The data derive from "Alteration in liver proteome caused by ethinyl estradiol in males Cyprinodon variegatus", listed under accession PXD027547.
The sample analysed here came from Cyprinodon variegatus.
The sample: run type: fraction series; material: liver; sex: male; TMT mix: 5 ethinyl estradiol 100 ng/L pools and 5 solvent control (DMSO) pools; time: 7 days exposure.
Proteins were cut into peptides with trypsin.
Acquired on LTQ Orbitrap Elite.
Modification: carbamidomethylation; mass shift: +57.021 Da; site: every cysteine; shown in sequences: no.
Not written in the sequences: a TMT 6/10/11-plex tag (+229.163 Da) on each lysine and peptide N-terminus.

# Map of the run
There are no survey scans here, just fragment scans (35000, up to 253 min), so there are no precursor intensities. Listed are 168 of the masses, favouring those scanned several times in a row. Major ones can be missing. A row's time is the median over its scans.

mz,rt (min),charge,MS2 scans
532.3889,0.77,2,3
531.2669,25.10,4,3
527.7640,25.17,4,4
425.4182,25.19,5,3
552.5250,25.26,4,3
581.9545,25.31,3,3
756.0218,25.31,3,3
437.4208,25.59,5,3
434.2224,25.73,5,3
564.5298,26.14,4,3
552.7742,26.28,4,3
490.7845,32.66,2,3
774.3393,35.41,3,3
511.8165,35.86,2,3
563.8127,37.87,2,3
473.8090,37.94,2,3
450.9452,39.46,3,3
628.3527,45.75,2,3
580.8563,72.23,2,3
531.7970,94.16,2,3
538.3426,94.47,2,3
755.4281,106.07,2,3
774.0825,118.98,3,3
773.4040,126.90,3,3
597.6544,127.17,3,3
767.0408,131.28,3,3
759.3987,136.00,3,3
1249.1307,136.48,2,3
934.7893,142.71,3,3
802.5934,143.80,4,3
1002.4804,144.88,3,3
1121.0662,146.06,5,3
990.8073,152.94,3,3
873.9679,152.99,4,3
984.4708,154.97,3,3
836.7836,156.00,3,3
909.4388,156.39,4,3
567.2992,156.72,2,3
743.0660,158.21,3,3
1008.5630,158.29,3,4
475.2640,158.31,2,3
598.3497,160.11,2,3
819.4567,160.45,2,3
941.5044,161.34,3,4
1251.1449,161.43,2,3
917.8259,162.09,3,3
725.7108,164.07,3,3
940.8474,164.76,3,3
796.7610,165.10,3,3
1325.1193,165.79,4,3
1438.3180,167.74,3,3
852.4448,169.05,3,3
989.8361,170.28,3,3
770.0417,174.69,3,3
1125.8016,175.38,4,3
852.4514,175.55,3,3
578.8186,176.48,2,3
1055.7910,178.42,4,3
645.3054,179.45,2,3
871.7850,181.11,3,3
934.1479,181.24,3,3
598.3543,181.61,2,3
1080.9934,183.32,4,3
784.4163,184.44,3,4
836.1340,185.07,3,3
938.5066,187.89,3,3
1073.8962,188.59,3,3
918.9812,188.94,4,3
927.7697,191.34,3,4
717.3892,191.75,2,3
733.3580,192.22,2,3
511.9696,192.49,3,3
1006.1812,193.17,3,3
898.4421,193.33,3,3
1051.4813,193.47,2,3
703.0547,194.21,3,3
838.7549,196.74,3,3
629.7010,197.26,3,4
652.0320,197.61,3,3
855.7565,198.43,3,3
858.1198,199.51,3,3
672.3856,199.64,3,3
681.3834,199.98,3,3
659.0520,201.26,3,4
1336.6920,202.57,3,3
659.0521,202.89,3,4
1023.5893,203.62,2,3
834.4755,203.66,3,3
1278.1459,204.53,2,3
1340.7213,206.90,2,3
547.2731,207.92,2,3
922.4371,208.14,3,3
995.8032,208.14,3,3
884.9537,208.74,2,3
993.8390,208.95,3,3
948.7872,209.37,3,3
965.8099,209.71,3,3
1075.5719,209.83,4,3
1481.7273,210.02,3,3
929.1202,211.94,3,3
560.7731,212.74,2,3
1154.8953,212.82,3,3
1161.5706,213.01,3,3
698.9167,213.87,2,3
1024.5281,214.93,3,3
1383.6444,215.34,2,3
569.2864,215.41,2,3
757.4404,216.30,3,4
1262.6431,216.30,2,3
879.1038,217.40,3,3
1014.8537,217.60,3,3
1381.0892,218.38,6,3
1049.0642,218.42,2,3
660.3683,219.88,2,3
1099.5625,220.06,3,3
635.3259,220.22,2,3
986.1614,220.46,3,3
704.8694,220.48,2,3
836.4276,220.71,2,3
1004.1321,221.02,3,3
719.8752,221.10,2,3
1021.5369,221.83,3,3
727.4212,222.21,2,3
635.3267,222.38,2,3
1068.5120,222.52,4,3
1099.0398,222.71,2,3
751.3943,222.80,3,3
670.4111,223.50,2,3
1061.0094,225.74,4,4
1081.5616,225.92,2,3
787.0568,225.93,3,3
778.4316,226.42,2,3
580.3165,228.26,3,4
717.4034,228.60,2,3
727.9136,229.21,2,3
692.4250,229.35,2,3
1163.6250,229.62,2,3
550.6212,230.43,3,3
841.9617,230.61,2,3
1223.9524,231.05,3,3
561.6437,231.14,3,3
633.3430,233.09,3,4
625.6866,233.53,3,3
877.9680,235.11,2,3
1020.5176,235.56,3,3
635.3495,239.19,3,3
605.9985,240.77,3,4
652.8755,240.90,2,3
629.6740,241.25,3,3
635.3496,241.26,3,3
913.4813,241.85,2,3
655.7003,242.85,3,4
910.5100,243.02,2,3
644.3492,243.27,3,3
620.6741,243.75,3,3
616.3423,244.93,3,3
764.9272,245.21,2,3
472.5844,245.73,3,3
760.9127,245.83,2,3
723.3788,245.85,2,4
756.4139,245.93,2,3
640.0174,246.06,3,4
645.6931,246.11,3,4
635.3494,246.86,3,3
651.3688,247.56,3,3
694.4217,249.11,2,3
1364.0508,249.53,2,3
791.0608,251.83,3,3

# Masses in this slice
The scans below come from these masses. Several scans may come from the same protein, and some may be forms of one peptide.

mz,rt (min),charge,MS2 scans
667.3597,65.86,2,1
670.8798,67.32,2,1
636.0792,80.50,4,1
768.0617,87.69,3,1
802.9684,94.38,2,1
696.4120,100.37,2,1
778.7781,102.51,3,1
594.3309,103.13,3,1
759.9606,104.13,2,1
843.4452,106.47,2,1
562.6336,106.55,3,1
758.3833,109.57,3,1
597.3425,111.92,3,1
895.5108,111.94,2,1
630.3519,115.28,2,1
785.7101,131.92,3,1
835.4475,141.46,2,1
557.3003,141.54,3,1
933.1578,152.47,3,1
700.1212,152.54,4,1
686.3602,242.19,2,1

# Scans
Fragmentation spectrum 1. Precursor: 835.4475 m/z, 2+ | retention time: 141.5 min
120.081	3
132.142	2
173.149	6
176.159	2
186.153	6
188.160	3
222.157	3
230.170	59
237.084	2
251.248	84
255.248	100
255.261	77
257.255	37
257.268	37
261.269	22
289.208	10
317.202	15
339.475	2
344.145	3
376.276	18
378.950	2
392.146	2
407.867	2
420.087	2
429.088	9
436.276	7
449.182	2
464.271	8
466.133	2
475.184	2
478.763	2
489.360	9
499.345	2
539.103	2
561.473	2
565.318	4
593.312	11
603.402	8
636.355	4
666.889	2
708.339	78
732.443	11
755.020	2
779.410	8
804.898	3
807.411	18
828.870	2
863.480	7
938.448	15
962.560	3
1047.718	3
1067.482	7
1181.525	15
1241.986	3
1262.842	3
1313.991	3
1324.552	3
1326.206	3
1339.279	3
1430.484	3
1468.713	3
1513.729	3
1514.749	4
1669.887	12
Matched peaks: 376.276 y1, 489.360 y2, 603.402 y3, 732.443 y4, 863.480 y5, 962.560 y6, 317.202 b1, 464.271 b2, 593.312 b3, 708.339 b4, 807.411 b5, 938.448 b6, 1067.482 b7, 1181.525 b8, 289.208 a1, 436.276 a2, 565.318 a3, 779.410 a5, 1669.887 precursor, 344.145 internal-EDV, 392.146 internal-FED, 475.184 internal-EDVM, 120.081 imm F, 230.170 cleaved tag
Top candidate: SFEDVMENIK
Confidence in the match: 99%
Protein: Sulfurtransferase (A0A3Q2FFJ3)

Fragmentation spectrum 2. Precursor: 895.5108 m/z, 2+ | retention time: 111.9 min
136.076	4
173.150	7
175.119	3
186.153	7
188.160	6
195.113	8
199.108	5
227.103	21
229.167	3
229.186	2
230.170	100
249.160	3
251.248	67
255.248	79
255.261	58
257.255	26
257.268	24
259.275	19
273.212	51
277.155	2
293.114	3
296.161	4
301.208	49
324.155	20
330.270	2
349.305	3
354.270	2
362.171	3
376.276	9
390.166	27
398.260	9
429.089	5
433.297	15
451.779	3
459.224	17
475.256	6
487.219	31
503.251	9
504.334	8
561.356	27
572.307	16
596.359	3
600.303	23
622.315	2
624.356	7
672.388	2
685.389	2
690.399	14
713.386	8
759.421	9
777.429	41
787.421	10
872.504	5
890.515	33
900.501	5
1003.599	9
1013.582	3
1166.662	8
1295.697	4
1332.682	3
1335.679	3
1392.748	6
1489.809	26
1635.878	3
Matched peaks: 376.276 y1, 433.297 y2, 504.334 y3, 561.356 y4, 690.399 y5, 777.429 y6, 890.515 y7, 1003.599 y8, 1166.662 y9, 1295.697 y10, 1392.748 y11, 1489.809 y12, 301.208 b1, 398.260 b2, 624.356 b4, 787.421 b5, 900.501 b6, 1013.582 b7, 672.388 y5-H2O, 759.421 y6-H2O, 872.504 y7-H2O, 273.212 a1, 596.359 a4, 324.155 internal-PPE, 390.166 internal-PEY, 487.219 internal-PPEY, 503.251 internal-PEYI, 600.303 internal-PPEYI, 713.386 internal-PPEYII, 136.076 imm Y, 230.170 cleaved tag
Top candidate: APPEYIISEGAGK
Confidence in the match: 99%
Protein: a variant or close relative of Sulfurtransferase (A0A3Q2FFJ3)

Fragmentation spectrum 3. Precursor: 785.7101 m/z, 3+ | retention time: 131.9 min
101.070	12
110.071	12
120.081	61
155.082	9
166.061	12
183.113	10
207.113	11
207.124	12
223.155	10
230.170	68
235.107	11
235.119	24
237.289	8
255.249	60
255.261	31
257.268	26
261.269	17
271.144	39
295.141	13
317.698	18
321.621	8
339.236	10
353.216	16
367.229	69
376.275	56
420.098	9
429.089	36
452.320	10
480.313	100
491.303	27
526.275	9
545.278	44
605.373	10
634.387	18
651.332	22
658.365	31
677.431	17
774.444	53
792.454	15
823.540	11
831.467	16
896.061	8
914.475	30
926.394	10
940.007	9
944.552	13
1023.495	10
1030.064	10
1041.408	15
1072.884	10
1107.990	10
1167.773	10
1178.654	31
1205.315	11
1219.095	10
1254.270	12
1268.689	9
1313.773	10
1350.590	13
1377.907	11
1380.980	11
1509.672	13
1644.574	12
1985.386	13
Matched peaks: 376.275 y1, 491.303 y2, 651.332 y3, 926.394 y5, 1041.408 y6, 367.229 b1, 480.313 b2, 634.387 b4, 317.698 b4(2+), 353.216 b5(2+), 792.454 b6, 774.444 b6-H2O, 339.236 a1, 452.320 a2, 110.071 imm H, 120.081 imm F, 230.170 cleaved tag
Top candidate: HIPGASFFDIDDCCDK
Confidence in the match: 99%
Protein: Sulfurtransferase (A0A3Q2FFJ3)

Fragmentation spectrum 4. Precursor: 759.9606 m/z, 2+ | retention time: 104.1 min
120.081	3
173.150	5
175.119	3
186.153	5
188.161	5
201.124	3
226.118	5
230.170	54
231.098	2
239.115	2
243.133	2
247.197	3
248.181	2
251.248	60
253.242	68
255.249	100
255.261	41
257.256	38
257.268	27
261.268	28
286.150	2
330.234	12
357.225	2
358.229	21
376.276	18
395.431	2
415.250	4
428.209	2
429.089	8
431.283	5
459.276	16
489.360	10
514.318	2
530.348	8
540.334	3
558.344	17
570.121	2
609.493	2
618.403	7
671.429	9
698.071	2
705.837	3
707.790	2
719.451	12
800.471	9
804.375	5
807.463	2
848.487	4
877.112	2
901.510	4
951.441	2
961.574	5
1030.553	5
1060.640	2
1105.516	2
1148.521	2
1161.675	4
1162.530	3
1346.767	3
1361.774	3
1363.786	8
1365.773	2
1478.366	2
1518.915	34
Matched peaks: 376.276 y1, 489.360 y2, 618.403 y3, 719.451 y4, 848.487 y5, 961.574 y6, 1060.640 y7, 358.229 b1, 459.276 b2, 558.344 b3, 671.429 b4, 800.471 b5, 901.510 b6, 1030.553 b7, 540.334 b3-H2O, 330.234 a1, 431.283 a2, 530.348 a3, 1518.915 precursor, 230.170 cleaved tag
Top candidate: QTVLETELK
Confidence in the match: 99%
Protein: U1 small nuclear ribonucleoprotein 70 kDa (A0A3Q2CCX6)

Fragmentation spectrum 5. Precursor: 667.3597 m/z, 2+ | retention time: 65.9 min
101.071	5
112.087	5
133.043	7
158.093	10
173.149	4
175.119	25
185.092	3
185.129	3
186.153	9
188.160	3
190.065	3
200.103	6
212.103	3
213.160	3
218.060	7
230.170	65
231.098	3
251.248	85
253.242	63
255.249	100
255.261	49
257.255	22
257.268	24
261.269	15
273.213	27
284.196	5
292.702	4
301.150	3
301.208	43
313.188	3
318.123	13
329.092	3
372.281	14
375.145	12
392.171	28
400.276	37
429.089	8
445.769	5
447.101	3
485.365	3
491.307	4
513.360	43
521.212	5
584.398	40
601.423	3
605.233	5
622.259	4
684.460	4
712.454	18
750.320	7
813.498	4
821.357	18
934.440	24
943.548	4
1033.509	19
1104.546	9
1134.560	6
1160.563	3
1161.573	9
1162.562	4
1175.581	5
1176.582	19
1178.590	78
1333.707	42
Matched peaks: 175.119 y1, 392.171 y3, 521.212 y4, 622.259 y5, 750.320 y6, 821.357 y7, 934.440 y8, 1033.509 y9, 301.208 b1, 400.276 b2, 513.360 b3, 584.398 b4, 712.454 b5, 813.498 b6, 158.093 y1-NH3, 318.123 y2-NH3, 375.145 y3-NH3, 605.233 y5-NH3, 273.213 a1, 372.281 a2, 485.365 a3, 684.460 a5, 1333.707 precursor, 284.196 internal-VLA, 301.150 internal-AQT, 313.188 internal-LAQ, 101.071 imm Q, 112.087 imm R-NH3, 133.043 imm C(cam), 230.170 cleaved tag
Top candidate: AVLAQTEGCR
Confidence in the match: 99%
Protein: Fibrinogen beta chain (A0A3Q2G4W3)

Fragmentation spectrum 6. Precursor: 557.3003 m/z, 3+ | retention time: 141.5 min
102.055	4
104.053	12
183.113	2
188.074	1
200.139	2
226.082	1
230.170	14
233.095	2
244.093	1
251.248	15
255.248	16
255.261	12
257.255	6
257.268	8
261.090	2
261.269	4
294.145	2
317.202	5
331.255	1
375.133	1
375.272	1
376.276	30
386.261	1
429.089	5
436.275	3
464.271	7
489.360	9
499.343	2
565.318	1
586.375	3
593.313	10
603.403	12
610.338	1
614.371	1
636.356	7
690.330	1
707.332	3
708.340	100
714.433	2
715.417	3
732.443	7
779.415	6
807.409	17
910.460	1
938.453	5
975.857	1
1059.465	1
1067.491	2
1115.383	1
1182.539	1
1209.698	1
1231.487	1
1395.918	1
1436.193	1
The same neutral mass as scan 1, at another charge and at about the same time. The peaks in common include that scan's b4, b5, b6, b7, y1, y2, y3 and y4.
Matched peaks: 376.276 y1, 489.360 y2, 603.403 y3, 732.443 y4, 317.202 b1, 464.271 b2, 593.313 b3, 708.340 b4, 807.409 b5, 938.453 b6, 1067.491 b7, 586.375 y3-NH3, 714.433 y4-H2O, 715.417 y4-NH3, 690.330 b4-H2O, 436.275 a2, 565.318 a3, 779.415 a5, 910.460 a6, 226.082 internal-EN-H2O, 233.095 internal-ME-CO, 244.093 internal-EN, 261.090 internal-ME, 375.133 internal-MEN, 102.055 imm E, 104.053 imm M, 230.170 cleaved tag
Top candidate: SFEDVMENIK
Confidence in the match: 99%
Protein: Sulfurtransferase (A0A3Q2FFJ3)

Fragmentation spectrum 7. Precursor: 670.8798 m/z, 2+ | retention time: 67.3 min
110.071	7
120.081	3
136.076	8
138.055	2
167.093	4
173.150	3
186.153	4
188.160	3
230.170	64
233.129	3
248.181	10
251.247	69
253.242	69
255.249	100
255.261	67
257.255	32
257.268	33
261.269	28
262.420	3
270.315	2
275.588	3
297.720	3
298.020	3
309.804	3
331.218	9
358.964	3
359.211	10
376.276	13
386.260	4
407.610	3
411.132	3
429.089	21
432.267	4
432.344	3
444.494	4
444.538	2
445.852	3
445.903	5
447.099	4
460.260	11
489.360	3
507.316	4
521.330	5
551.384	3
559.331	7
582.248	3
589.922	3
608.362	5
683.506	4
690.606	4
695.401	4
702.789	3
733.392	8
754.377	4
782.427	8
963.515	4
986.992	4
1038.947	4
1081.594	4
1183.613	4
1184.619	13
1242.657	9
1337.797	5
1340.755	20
Matched peaks: 376.276 y1, 507.316 y2, 608.362 y3, 695.401 y4, 782.427 y5, 359.211 b1, 460.260 b2, 559.331 b3, 733.392 b5, 331.218 a1, 432.267 a2, 1340.755 precursor, 230.170 cleaved tag
Top candidate: ETVSSTMK
Confidence in the match: 90%
Protein: Melanoma inhibitory activity protein 3-like (A0A3Q2CC54)

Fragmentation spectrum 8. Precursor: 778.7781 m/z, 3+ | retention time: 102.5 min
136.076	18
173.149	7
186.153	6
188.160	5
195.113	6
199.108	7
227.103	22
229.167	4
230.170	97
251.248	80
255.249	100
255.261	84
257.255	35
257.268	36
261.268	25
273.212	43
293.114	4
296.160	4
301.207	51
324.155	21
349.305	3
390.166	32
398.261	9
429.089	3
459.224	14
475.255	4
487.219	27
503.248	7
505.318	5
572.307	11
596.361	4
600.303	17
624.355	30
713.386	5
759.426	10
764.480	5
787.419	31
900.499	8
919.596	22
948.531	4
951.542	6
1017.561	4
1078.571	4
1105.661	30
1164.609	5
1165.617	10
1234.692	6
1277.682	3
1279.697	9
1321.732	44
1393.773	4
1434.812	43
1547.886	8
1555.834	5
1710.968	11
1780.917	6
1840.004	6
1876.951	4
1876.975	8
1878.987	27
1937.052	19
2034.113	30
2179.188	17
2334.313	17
Matched peaks: 505.318 y2, 919.596 y4, 1105.661 y6, 1234.692 y7, 1321.732 y8, 1434.812 y9, 1547.886 y10, 1710.968 y11, 1840.004 y12, 1937.052 y13, 2034.113 y14, 1017.561 y14(2+), 301.207 b1, 398.261 b2, 624.355 b4, 787.419 b5, 900.499 b6, 273.212 a1, 596.361 a4, 759.426 a5, 2334.313 precursor, 324.155 internal-PPE, 390.166 internal-PEY, 487.219 internal-PPEY, 503.248 internal-PEYI, 600.303 internal-PPEYI, 713.386 internal-PPEYII, 136.076 imm Y, 230.170 cleaved tag
Top candidate: APPEYIISEGEGKKE
Confidence in the match: 99%
Protein: Sulfurtransferase (A0A3Q2FFJ3)

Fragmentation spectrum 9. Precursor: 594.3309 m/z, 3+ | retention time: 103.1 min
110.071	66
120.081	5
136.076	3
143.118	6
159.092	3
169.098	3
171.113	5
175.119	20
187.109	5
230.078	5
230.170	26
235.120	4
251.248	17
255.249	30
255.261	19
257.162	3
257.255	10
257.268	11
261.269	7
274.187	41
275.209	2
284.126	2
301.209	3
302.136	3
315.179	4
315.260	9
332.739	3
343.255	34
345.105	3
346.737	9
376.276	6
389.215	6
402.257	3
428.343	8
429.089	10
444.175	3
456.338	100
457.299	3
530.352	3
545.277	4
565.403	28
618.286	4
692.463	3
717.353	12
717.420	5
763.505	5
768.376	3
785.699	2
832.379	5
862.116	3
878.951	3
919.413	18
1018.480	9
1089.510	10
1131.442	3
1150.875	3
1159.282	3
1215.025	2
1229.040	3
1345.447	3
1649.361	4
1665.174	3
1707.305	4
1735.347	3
Matched peaks: 175.119 y1, 274.187 y2, 389.215 y3, 618.286 y5, 717.353 y6, 832.379 y7, 919.413 y8, 1018.480 y9, 1089.510 y10, 343.255 b1, 456.338 b2, 692.463 b4, 346.737 b4(2+), 763.505 b5, 257.162 y2-NH3, 315.260 a1, 428.343 a2, 565.403 a3, 143.118 internal-VA-CO, 169.098 internal-VS-H2O, 171.113 internal-VA, 187.109 internal-VS, 230.078 internal-ND, 284.126 internal-VSD-H2O, 302.136 internal-VSD, 345.105 internal-NDD, 444.175 internal-DVND, 110.071 imm H, 230.170 cleaved tag
Top candidate: LLHVAVSDVNDDVR
Confidence in the match: 99%
Protein: 26S proteasome non-ATPase regulatory subunit 1 (A0A3Q2E1T3)

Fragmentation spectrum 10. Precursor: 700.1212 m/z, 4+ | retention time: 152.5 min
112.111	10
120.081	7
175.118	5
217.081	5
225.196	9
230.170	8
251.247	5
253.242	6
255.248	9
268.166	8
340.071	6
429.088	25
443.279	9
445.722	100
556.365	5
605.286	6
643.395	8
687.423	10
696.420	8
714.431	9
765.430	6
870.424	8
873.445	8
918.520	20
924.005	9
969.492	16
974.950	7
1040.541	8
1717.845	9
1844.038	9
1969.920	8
Matched peaks: 175.118 y1, 605.286 y5, 969.492 y9, 1040.541 y10, 443.279 b2, 556.365 b3, 643.395 b4, 714.431 b5, 918.520 b7, 696.420 b5-H2O, 268.166 internal-APV, 120.081 imm F, 230.170 cleaved tag
Top candidate: NVISAFGLSEDQAPVAPPAVATEER
Confidence in the match: 90%
Protein: Trafficking from ER to golgi regulator (A0A3Q2E787)

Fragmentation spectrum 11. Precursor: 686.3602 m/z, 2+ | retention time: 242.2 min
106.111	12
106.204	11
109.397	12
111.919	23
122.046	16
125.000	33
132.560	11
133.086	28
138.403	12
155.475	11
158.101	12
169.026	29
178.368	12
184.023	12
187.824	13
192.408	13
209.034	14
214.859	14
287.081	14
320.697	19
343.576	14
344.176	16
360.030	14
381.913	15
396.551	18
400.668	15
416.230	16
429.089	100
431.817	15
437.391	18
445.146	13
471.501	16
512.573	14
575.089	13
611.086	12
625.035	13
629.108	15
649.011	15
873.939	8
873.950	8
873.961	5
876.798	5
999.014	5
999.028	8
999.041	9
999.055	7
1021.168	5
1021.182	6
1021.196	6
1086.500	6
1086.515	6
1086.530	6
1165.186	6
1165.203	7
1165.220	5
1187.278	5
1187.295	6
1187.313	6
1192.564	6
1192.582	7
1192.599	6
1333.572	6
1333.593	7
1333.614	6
Matched peaks: -
Top candidate: unidentified

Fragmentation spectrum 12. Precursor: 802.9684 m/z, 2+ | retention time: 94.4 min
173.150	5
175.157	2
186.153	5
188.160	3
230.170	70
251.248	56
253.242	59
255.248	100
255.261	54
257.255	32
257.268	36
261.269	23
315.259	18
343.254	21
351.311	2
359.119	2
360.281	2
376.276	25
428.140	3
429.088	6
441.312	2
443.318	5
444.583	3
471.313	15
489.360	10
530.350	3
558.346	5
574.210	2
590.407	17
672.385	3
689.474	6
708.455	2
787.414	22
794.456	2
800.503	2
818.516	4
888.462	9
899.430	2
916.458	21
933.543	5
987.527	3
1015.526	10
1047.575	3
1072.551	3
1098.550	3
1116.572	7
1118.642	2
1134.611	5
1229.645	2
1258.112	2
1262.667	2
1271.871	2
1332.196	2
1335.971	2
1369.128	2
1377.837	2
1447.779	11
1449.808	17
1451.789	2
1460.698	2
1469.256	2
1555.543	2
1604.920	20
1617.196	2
Matched peaks: 376.276 y1, 489.360 y2, 590.407 y3, 689.474 y4, 818.516 y5, 933.543 y6, 1134.611 y8, 1262.667 y9, 343.254 b1, 471.313 b2, 558.346 b3, 672.385 b4, 787.414 b5, 916.458 b6, 1015.526 b7, 1116.572 b8, 1229.645 b9, 800.503 y5-H2O, 899.430 b6-NH3, 1098.550 b8-H2O, 315.259 a1, 443.318 a2, 530.350 a3, 888.462 a6, 987.527 a7, 794.456 precursor-NH3(2+), 1604.920 precursor, 359.119 internal-NDE, 230.170 cleaved tag
Top candidate: LQSNDEVTIK
Confidence in the match: 99%
Protein: Trafficking from ER to golgi regulator (A0A3Q2E787)

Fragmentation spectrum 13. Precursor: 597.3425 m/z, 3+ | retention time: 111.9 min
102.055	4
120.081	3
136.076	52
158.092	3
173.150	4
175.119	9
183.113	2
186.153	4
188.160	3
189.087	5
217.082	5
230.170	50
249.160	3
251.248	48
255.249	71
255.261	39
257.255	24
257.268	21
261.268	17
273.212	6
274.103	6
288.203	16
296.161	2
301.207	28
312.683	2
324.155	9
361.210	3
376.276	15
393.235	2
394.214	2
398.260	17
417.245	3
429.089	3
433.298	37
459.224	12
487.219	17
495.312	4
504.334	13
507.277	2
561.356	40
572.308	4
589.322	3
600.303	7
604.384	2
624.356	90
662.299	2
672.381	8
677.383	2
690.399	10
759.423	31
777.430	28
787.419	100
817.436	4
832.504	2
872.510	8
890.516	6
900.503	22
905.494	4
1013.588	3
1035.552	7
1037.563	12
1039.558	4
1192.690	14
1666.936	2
The same neutral mass as scan 2, at another charge and at about the same time. Recurring here: scan 2's b7, y1, y2, y3, y4, y5, y6 and y7.
Matched peaks: 376.276 y1, 433.298 y2, 504.334 y3, 561.356 y4, 690.399 y5, 777.430 y6, 890.516 y7, 301.207 b1, 398.260 b2, 495.312 b3, 624.356 b4, 787.419 b5, 900.503 b6, 1013.588 b7, 672.381 y5-H2O, 759.423 y6-H2O, 872.510 y7-H2O, 273.212 a1, 189.087 internal-SE-CO, 217.082 internal-SE, 274.103 internal-SEG, 324.155 internal-PPE, 487.219 internal-PPEY, 600.303 internal-PPEYI, 102.055 imm E, 136.076 imm Y, 230.170 cleaved tag
Top candidate: APPEYIISEGAGK
Confidence in the match: 99%
Protein: a variant or close relative of Sulfurtransferase (A0A3Q2FFJ3)

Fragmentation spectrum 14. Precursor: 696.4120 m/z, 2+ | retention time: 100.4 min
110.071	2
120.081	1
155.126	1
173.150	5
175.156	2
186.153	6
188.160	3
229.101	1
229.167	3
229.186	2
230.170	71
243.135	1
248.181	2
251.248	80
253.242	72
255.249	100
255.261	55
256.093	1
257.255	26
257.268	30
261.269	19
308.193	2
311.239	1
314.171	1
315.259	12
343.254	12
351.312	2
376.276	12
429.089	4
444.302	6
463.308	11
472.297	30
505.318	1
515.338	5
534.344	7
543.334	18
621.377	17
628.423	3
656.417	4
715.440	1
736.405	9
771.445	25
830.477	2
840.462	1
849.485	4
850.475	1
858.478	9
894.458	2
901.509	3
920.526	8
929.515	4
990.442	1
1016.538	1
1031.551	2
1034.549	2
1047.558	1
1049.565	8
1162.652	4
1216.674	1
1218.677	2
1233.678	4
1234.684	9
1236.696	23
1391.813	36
Matched peaks: 376.276 y1, 463.308 y2, 534.344 y3, 621.377 y4, 736.405 y5, 849.485 y6, 920.526 y7, 1049.565 y8, 343.254 b1, 472.297 b2, 543.334 b3, 656.417 b4, 771.445 b5, 858.478 b6, 929.515 b7, 1016.538 b8, 1031.551 y8-H2O, 840.462 b6-H2O, 315.259 a1, 444.302 a2, 515.338 a3, 628.423 a4, 830.477 a6, 1391.813 precursor, 314.171 internal-EAL, 230.170 cleaved tag
Top candidate: LEALDSASK
Confidence in the match: 99%
Protein: Clathrin light chain (A0A3Q2FW24)

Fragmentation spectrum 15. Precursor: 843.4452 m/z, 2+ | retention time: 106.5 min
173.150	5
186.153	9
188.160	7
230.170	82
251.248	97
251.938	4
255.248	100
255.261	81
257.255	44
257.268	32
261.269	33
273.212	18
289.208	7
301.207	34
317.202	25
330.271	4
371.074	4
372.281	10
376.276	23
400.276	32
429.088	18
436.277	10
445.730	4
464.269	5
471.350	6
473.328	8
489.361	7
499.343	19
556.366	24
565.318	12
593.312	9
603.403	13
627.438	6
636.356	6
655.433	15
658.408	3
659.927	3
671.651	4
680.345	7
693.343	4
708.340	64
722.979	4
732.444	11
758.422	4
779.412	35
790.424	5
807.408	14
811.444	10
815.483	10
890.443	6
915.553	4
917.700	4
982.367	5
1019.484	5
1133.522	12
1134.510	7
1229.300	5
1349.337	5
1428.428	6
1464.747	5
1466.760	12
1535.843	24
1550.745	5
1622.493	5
Against scan 1, the neutral mass is about 16.00 Da heavier. The peaks in common include scan 1's b2, b3, b4, b5, y1, y2, y3 and y4.
Matched peaks: 376.276 y1, 489.361 y2, 603.403 y3, 732.444 y4, 317.202 b1, 464.269 b2, 593.312 b3, 708.340 b4, 807.408 b5, 471.350 y2-H2O, 815.483 y5-CH4SO, 890.443 b6-CH4SO, 1019.484 b7-CH4SO, 289.208 a1, 436.277 a2, 565.318 a3, 680.345 a4, 779.412 a5, 811.444 precursor-CH4SO(2+), 230.170 cleaved tag
Top candidate: SFEDVM[Oxidation]ENIK
Confidence in the match: 99%
Protein: Sulfurtransferase (A0A3Q2FFJ3)

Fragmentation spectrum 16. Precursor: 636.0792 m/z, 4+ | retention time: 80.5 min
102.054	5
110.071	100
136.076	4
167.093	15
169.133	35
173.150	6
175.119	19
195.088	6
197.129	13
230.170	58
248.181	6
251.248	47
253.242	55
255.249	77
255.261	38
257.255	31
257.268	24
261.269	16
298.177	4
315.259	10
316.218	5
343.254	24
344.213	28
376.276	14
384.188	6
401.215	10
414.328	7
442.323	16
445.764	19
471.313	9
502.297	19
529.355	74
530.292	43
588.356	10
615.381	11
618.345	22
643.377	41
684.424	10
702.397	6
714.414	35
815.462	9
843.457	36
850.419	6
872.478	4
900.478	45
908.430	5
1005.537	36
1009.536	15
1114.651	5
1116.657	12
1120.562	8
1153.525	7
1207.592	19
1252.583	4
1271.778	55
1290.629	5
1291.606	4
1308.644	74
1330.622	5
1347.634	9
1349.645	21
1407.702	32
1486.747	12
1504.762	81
Matched peaks: 175.119 y1, 401.215 y3, 1005.537 y6, 1120.562 y7, 1207.592 y8, 1308.644 y9, 1407.702 y10, 1504.762 y11, 344.213 b1, 530.292 b2, 643.377 b3, 714.414 b4, 843.457 b5, 900.478 b6, 384.188 y3-NH3, 1290.629 y9-H2O, 1291.606 y9-NH3, 1486.747 y11-H2O, 316.218 a1, 502.297 a2, 615.381 a3, 815.462 a5, 872.478 a6, 167.093 internal-GH-CO, 169.133 internal-PV-CO, 195.088 internal-GH, 197.129 internal-PV, 298.177 internal-PVT, 102.054 imm E, 110.071 imm H, 230.170 cleaved tag
Top candidate: NWLAEGHPVTSDCSKPER
Confidence in the match: 99%
Protein: Sulfurtransferase (A0A3Q2FFJ3)

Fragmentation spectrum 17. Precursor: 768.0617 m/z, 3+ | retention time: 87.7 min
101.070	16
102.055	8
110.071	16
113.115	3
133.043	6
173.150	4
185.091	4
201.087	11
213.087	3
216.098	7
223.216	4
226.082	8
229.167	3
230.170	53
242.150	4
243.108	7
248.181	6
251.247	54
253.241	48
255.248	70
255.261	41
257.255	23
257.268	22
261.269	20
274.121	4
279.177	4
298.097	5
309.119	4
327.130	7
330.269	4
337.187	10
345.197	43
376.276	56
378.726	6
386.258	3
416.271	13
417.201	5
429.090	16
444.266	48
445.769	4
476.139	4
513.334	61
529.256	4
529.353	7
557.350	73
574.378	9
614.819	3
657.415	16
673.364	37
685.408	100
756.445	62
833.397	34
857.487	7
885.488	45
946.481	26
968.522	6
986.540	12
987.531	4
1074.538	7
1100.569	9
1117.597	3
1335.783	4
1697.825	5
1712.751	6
Matched peaks: 376.276 y1, 513.334 y2, 673.364 y3, 337.187 y3(2+), 833.397 y4, 417.201 y4(2+), 946.481 y5, 1074.538 y6, 345.197 b1, 444.266 b2, 557.350 b3, 685.408 b4, 756.445 b5, 885.488 b6, 986.540 b7, 1100.569 b8, 529.256 y6-NH3(2+), 968.522 b7-H2O, 416.271 a2, 529.353 a3, 657.415 a4, 201.087 internal-AE, 216.098 internal-TN, 242.150 internal-LQ, 243.108 internal-NQ, 274.121 internal-LC, 298.097 internal-CH, 101.070 imm Q, 102.055 imm E, 110.071 imm H, 133.043 imm C(cam), 230.170 cleaved tag
Top candidate: DVLQAETNQQLCCHK
Confidence in the match: 99%
Protein: Sorting nexin 6 (A0A3Q2FMF5)

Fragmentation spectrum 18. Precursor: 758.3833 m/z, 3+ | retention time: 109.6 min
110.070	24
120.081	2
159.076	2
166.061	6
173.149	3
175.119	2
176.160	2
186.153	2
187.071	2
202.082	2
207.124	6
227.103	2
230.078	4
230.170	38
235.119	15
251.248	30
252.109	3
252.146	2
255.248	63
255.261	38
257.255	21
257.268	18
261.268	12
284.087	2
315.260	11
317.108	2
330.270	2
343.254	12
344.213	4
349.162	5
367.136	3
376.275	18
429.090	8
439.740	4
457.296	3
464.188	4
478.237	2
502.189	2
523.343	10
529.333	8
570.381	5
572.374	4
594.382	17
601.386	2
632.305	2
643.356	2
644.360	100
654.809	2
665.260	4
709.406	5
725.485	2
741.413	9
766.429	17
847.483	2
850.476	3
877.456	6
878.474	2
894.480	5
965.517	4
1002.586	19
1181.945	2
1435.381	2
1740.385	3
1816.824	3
Matched peaks: 376.275 y1, 523.343 y2, 594.382 y3, 709.406 y4, 766.429 y5, 894.480 y6, 965.517 y7, 343.254 b1, 529.333 b2, 644.360 b3, 741.413 b4, 878.474 b5, 439.740 b5(2+), 654.809 b9(2+), 877.456 y6-NH3, 632.305 y10-H2O(2+), 315.260 a1, 850.476 a5, 159.076 internal-DA-CO, 187.071 internal-DA, 202.082 internal-SN, 207.124 internal-PH-CO, 230.078 internal-ND, 235.119 internal-PH, 252.109 internal-HN, 317.108 internal-NDS, 349.162 internal-PHN, 367.136 internal-HND, 464.188 internal-DPHN, 665.260 internal-PHNDSN, 110.070 imm H, 120.081 imm F, 230.170 cleaved tag
Top candidate: LWDPHNDSNAQGDAFK
Confidence in the match: 99%
Protein: U1 small nuclear ribonucleoprotein 70 kDa (A0A3Q2CCX6)

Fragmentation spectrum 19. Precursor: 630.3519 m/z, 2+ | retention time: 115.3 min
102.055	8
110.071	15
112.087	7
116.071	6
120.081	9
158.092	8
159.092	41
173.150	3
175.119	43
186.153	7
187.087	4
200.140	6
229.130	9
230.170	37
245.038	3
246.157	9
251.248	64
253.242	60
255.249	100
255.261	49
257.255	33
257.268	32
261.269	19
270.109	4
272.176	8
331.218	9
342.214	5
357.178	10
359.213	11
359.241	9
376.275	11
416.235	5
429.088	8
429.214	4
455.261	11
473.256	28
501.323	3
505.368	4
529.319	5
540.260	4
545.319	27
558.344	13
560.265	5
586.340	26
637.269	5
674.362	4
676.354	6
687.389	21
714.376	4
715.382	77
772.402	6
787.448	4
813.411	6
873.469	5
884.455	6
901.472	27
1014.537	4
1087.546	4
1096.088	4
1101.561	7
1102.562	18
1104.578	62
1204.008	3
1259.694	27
Matched peaks: 175.119 y1, 246.157 y2, 359.241 y3, 545.319 y4, 674.362 y5, 787.448 y6, 359.213 b1, 473.256 b2, 586.340 b3, 715.382 b4, 1014.537 b6, 158.092 y1-NH3, 229.130 y2-NH3, 342.214 y3-NH3, 884.455 y7-NH3, 331.218 a1, 558.344 a3, 687.389 a4, 1259.694 precursor, 357.178 internal-NLE, 429.214 internal-LEW, 102.055 imm E, 112.087 imm R-NH3, 159.092 imm W, 230.170 cleaved tag
Top candidate: ENLEWLAR
Confidence in the match: 99%
Protein: 26S proteasome non-ATPase regulatory subunit 1 (A0A3Q2E1T3)

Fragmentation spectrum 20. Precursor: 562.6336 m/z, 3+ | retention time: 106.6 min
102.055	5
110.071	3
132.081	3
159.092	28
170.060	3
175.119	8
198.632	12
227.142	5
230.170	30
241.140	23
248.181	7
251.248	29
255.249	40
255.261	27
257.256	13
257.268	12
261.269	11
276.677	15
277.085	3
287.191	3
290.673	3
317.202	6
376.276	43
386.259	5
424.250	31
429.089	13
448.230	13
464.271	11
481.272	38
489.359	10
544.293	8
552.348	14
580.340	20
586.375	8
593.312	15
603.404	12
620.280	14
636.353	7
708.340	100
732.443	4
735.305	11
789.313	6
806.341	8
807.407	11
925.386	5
The same neutral mass as scan 15, in a different charge state and at about the same time. Shared peaks include that scan's b2, b3, b4, b5, y1, y2, y3 and y4.
Matched peaks: 376.276 y1, 489.359 y2, 603.404 y3, 732.443 y4, 317.202 b1, 464.271 b2, 593.312 b3, 708.340 b4, 807.407 b5, 586.375 y3-NH3, 102.055 imm E, 230.170 cleaved tag
Top candidate: SFEDVM[Oxidation]ENIK
Confidence in the match: 99%
Protein: Sulfurtransferase (A0A3Q2FFJ3)

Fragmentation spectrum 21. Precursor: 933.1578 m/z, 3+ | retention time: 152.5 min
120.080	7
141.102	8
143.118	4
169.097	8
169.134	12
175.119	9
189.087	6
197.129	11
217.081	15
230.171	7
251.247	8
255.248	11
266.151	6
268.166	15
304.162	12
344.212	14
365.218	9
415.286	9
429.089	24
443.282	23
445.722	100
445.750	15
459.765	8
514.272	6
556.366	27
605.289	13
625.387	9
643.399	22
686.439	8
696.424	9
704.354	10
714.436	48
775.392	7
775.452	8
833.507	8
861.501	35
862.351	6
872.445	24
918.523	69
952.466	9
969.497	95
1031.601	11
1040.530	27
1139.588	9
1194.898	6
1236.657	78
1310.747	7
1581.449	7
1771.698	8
The same neutral mass as scan 10, in a different charge state and at about the same time. The peaks in common include that scan's b3, b4, b5, b7, y1, y5, y9 and y10.
Matched peaks: 175.119 y1, 304.162 y2, 605.289 y5, 704.354 y6, 775.392 y7, 872.445 y8, 969.497 y9, 1040.530 y10, 1139.588 y11, 1236.657 y12, 344.212 b1, 443.282 b2, 556.366 b3, 643.399 b4, 714.436 b5, 861.501 b6, 918.523 b7, 1031.601 b8, 952.466 y9-NH3, 625.387 b4-H2O, 696.424 b5-H2O, 415.286 a2, 686.439 a5, 833.507 a6, 141.102 internal-AP-CO, 169.097 internal-AP, 169.134 internal-PV-CO, 189.087 internal-SE-CO, 197.129 internal-PV, 217.081 internal-SE, 266.151 internal-APP, 268.166 internal-APV, 365.218 internal-PVAP, 120.080 imm F, 230.171 cleaved tag
Top candidate: NVISAFGLSEDQAPVAPPAVATEER
Confidence in the match: 99%
Protein: Trafficking from ER to golgi regulator (A0A3Q2E787)

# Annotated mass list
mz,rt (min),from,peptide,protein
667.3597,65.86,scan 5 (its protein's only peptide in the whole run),AVLAQTEGCR,Fibrinogen beta chain (A0A3Q2G4W3) (rests on one peptide)
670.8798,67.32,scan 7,ETVSSTMK,Melanoma inhibitory activity protein 3-like (A0A3Q2CC54)
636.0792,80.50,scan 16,NWLAEGHPVTSDCSKPER,Sulfurtransferase (A0A3Q2FFJ3)
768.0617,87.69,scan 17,DVLQAETNQQLCCHK,Sorting nexin 6 (A0A3Q2FMF5)
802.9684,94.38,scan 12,LQSNDEVTIK,Trafficking from ER to golgi regulator (A0A3Q2E787)
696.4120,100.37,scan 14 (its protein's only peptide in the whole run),LEALDSASK,Clathrin light chain (A0A3Q2FW24) (rests on one peptide)
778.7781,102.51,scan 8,APPEYIISEGEGKKE,Sulfurtransferase (A0A3Q2FFJ3)
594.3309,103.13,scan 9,LLHVAVSDVNDDVR,26S proteasome non-ATPase regulatory subunit 1 (A0A3Q2E1T3)
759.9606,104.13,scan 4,QTVLETELK,U1 small nuclear ribonucleoprotein 70 kDa (A0A3Q2CCX6)
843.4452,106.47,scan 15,SFEDVM[Oxidation]ENIK,Sulfurtransferase (A0A3Q2FFJ3)
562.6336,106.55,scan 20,SFEDVM[Oxidation]ENIK,Sulfurtransferase (A0A3Q2FFJ3)
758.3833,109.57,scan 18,LWDPHNDSNAQGDAFK,U1 small nuclear ribonucleoprotein 70 kDa (A0A3Q2CCX6)
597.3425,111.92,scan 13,APPEYIISEGAGK,a variant or close relative of Sulfurtransferase (A0A3Q2FFJ3)
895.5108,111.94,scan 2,APPEYIISEGAGK,a variant or close relative of Sulfurtransferase (A0A3Q2FFJ3)
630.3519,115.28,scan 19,ENLEWLAR,26S proteasome non-ATPase regulatory subunit 1 (A0A3Q2E1T3)
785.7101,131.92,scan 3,HIPGASFFDIDDCCDK,Sulfurtransferase (A0A3Q2FFJ3)
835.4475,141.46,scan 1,SFEDVMENIK,Sulfurtransferase (A0A3Q2FFJ3)
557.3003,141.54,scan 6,SFEDVMENIK,Sulfurtransferase (A0A3Q2FFJ3)
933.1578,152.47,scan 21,NVISAFGLSEDQAPVAPPAVATEER,Trafficking from ER to golgi regulator (A0A3Q2E787)
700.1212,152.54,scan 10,NVISAFGLSEDQAPVAPPAVATEER,Trafficking from ER to golgi regulator (A0A3Q2E787)
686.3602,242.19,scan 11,unknown,-

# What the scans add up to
- Scans 1, 2, 3, 6, 8, 13, 15, 16 and 20: 5 peptides of Sulfurtransferase (A0A3Q2FFJ3) or of its close relatives.
- Scans 4 and 18: 2 peptides of U1 small nuclear ribonucleoprotein 70 kDa (A0A3Q2CCX6). These scans cover residues 79-103 of its 160 residues.
- Scans 9 and 19: 2 peptides of 26S proteasome non-ATPase regulatory subunit 1 (A0A3Q2E1T3). These scans cover residues 389-396 and 603-616 of its 969 residues.
- Scans 10, 12 and 21: 2 peptides of Trafficking from ER to golgi regulator (A0A3Q2E787). These scans cover residues 48-57 and 181-205 of its 417 residues.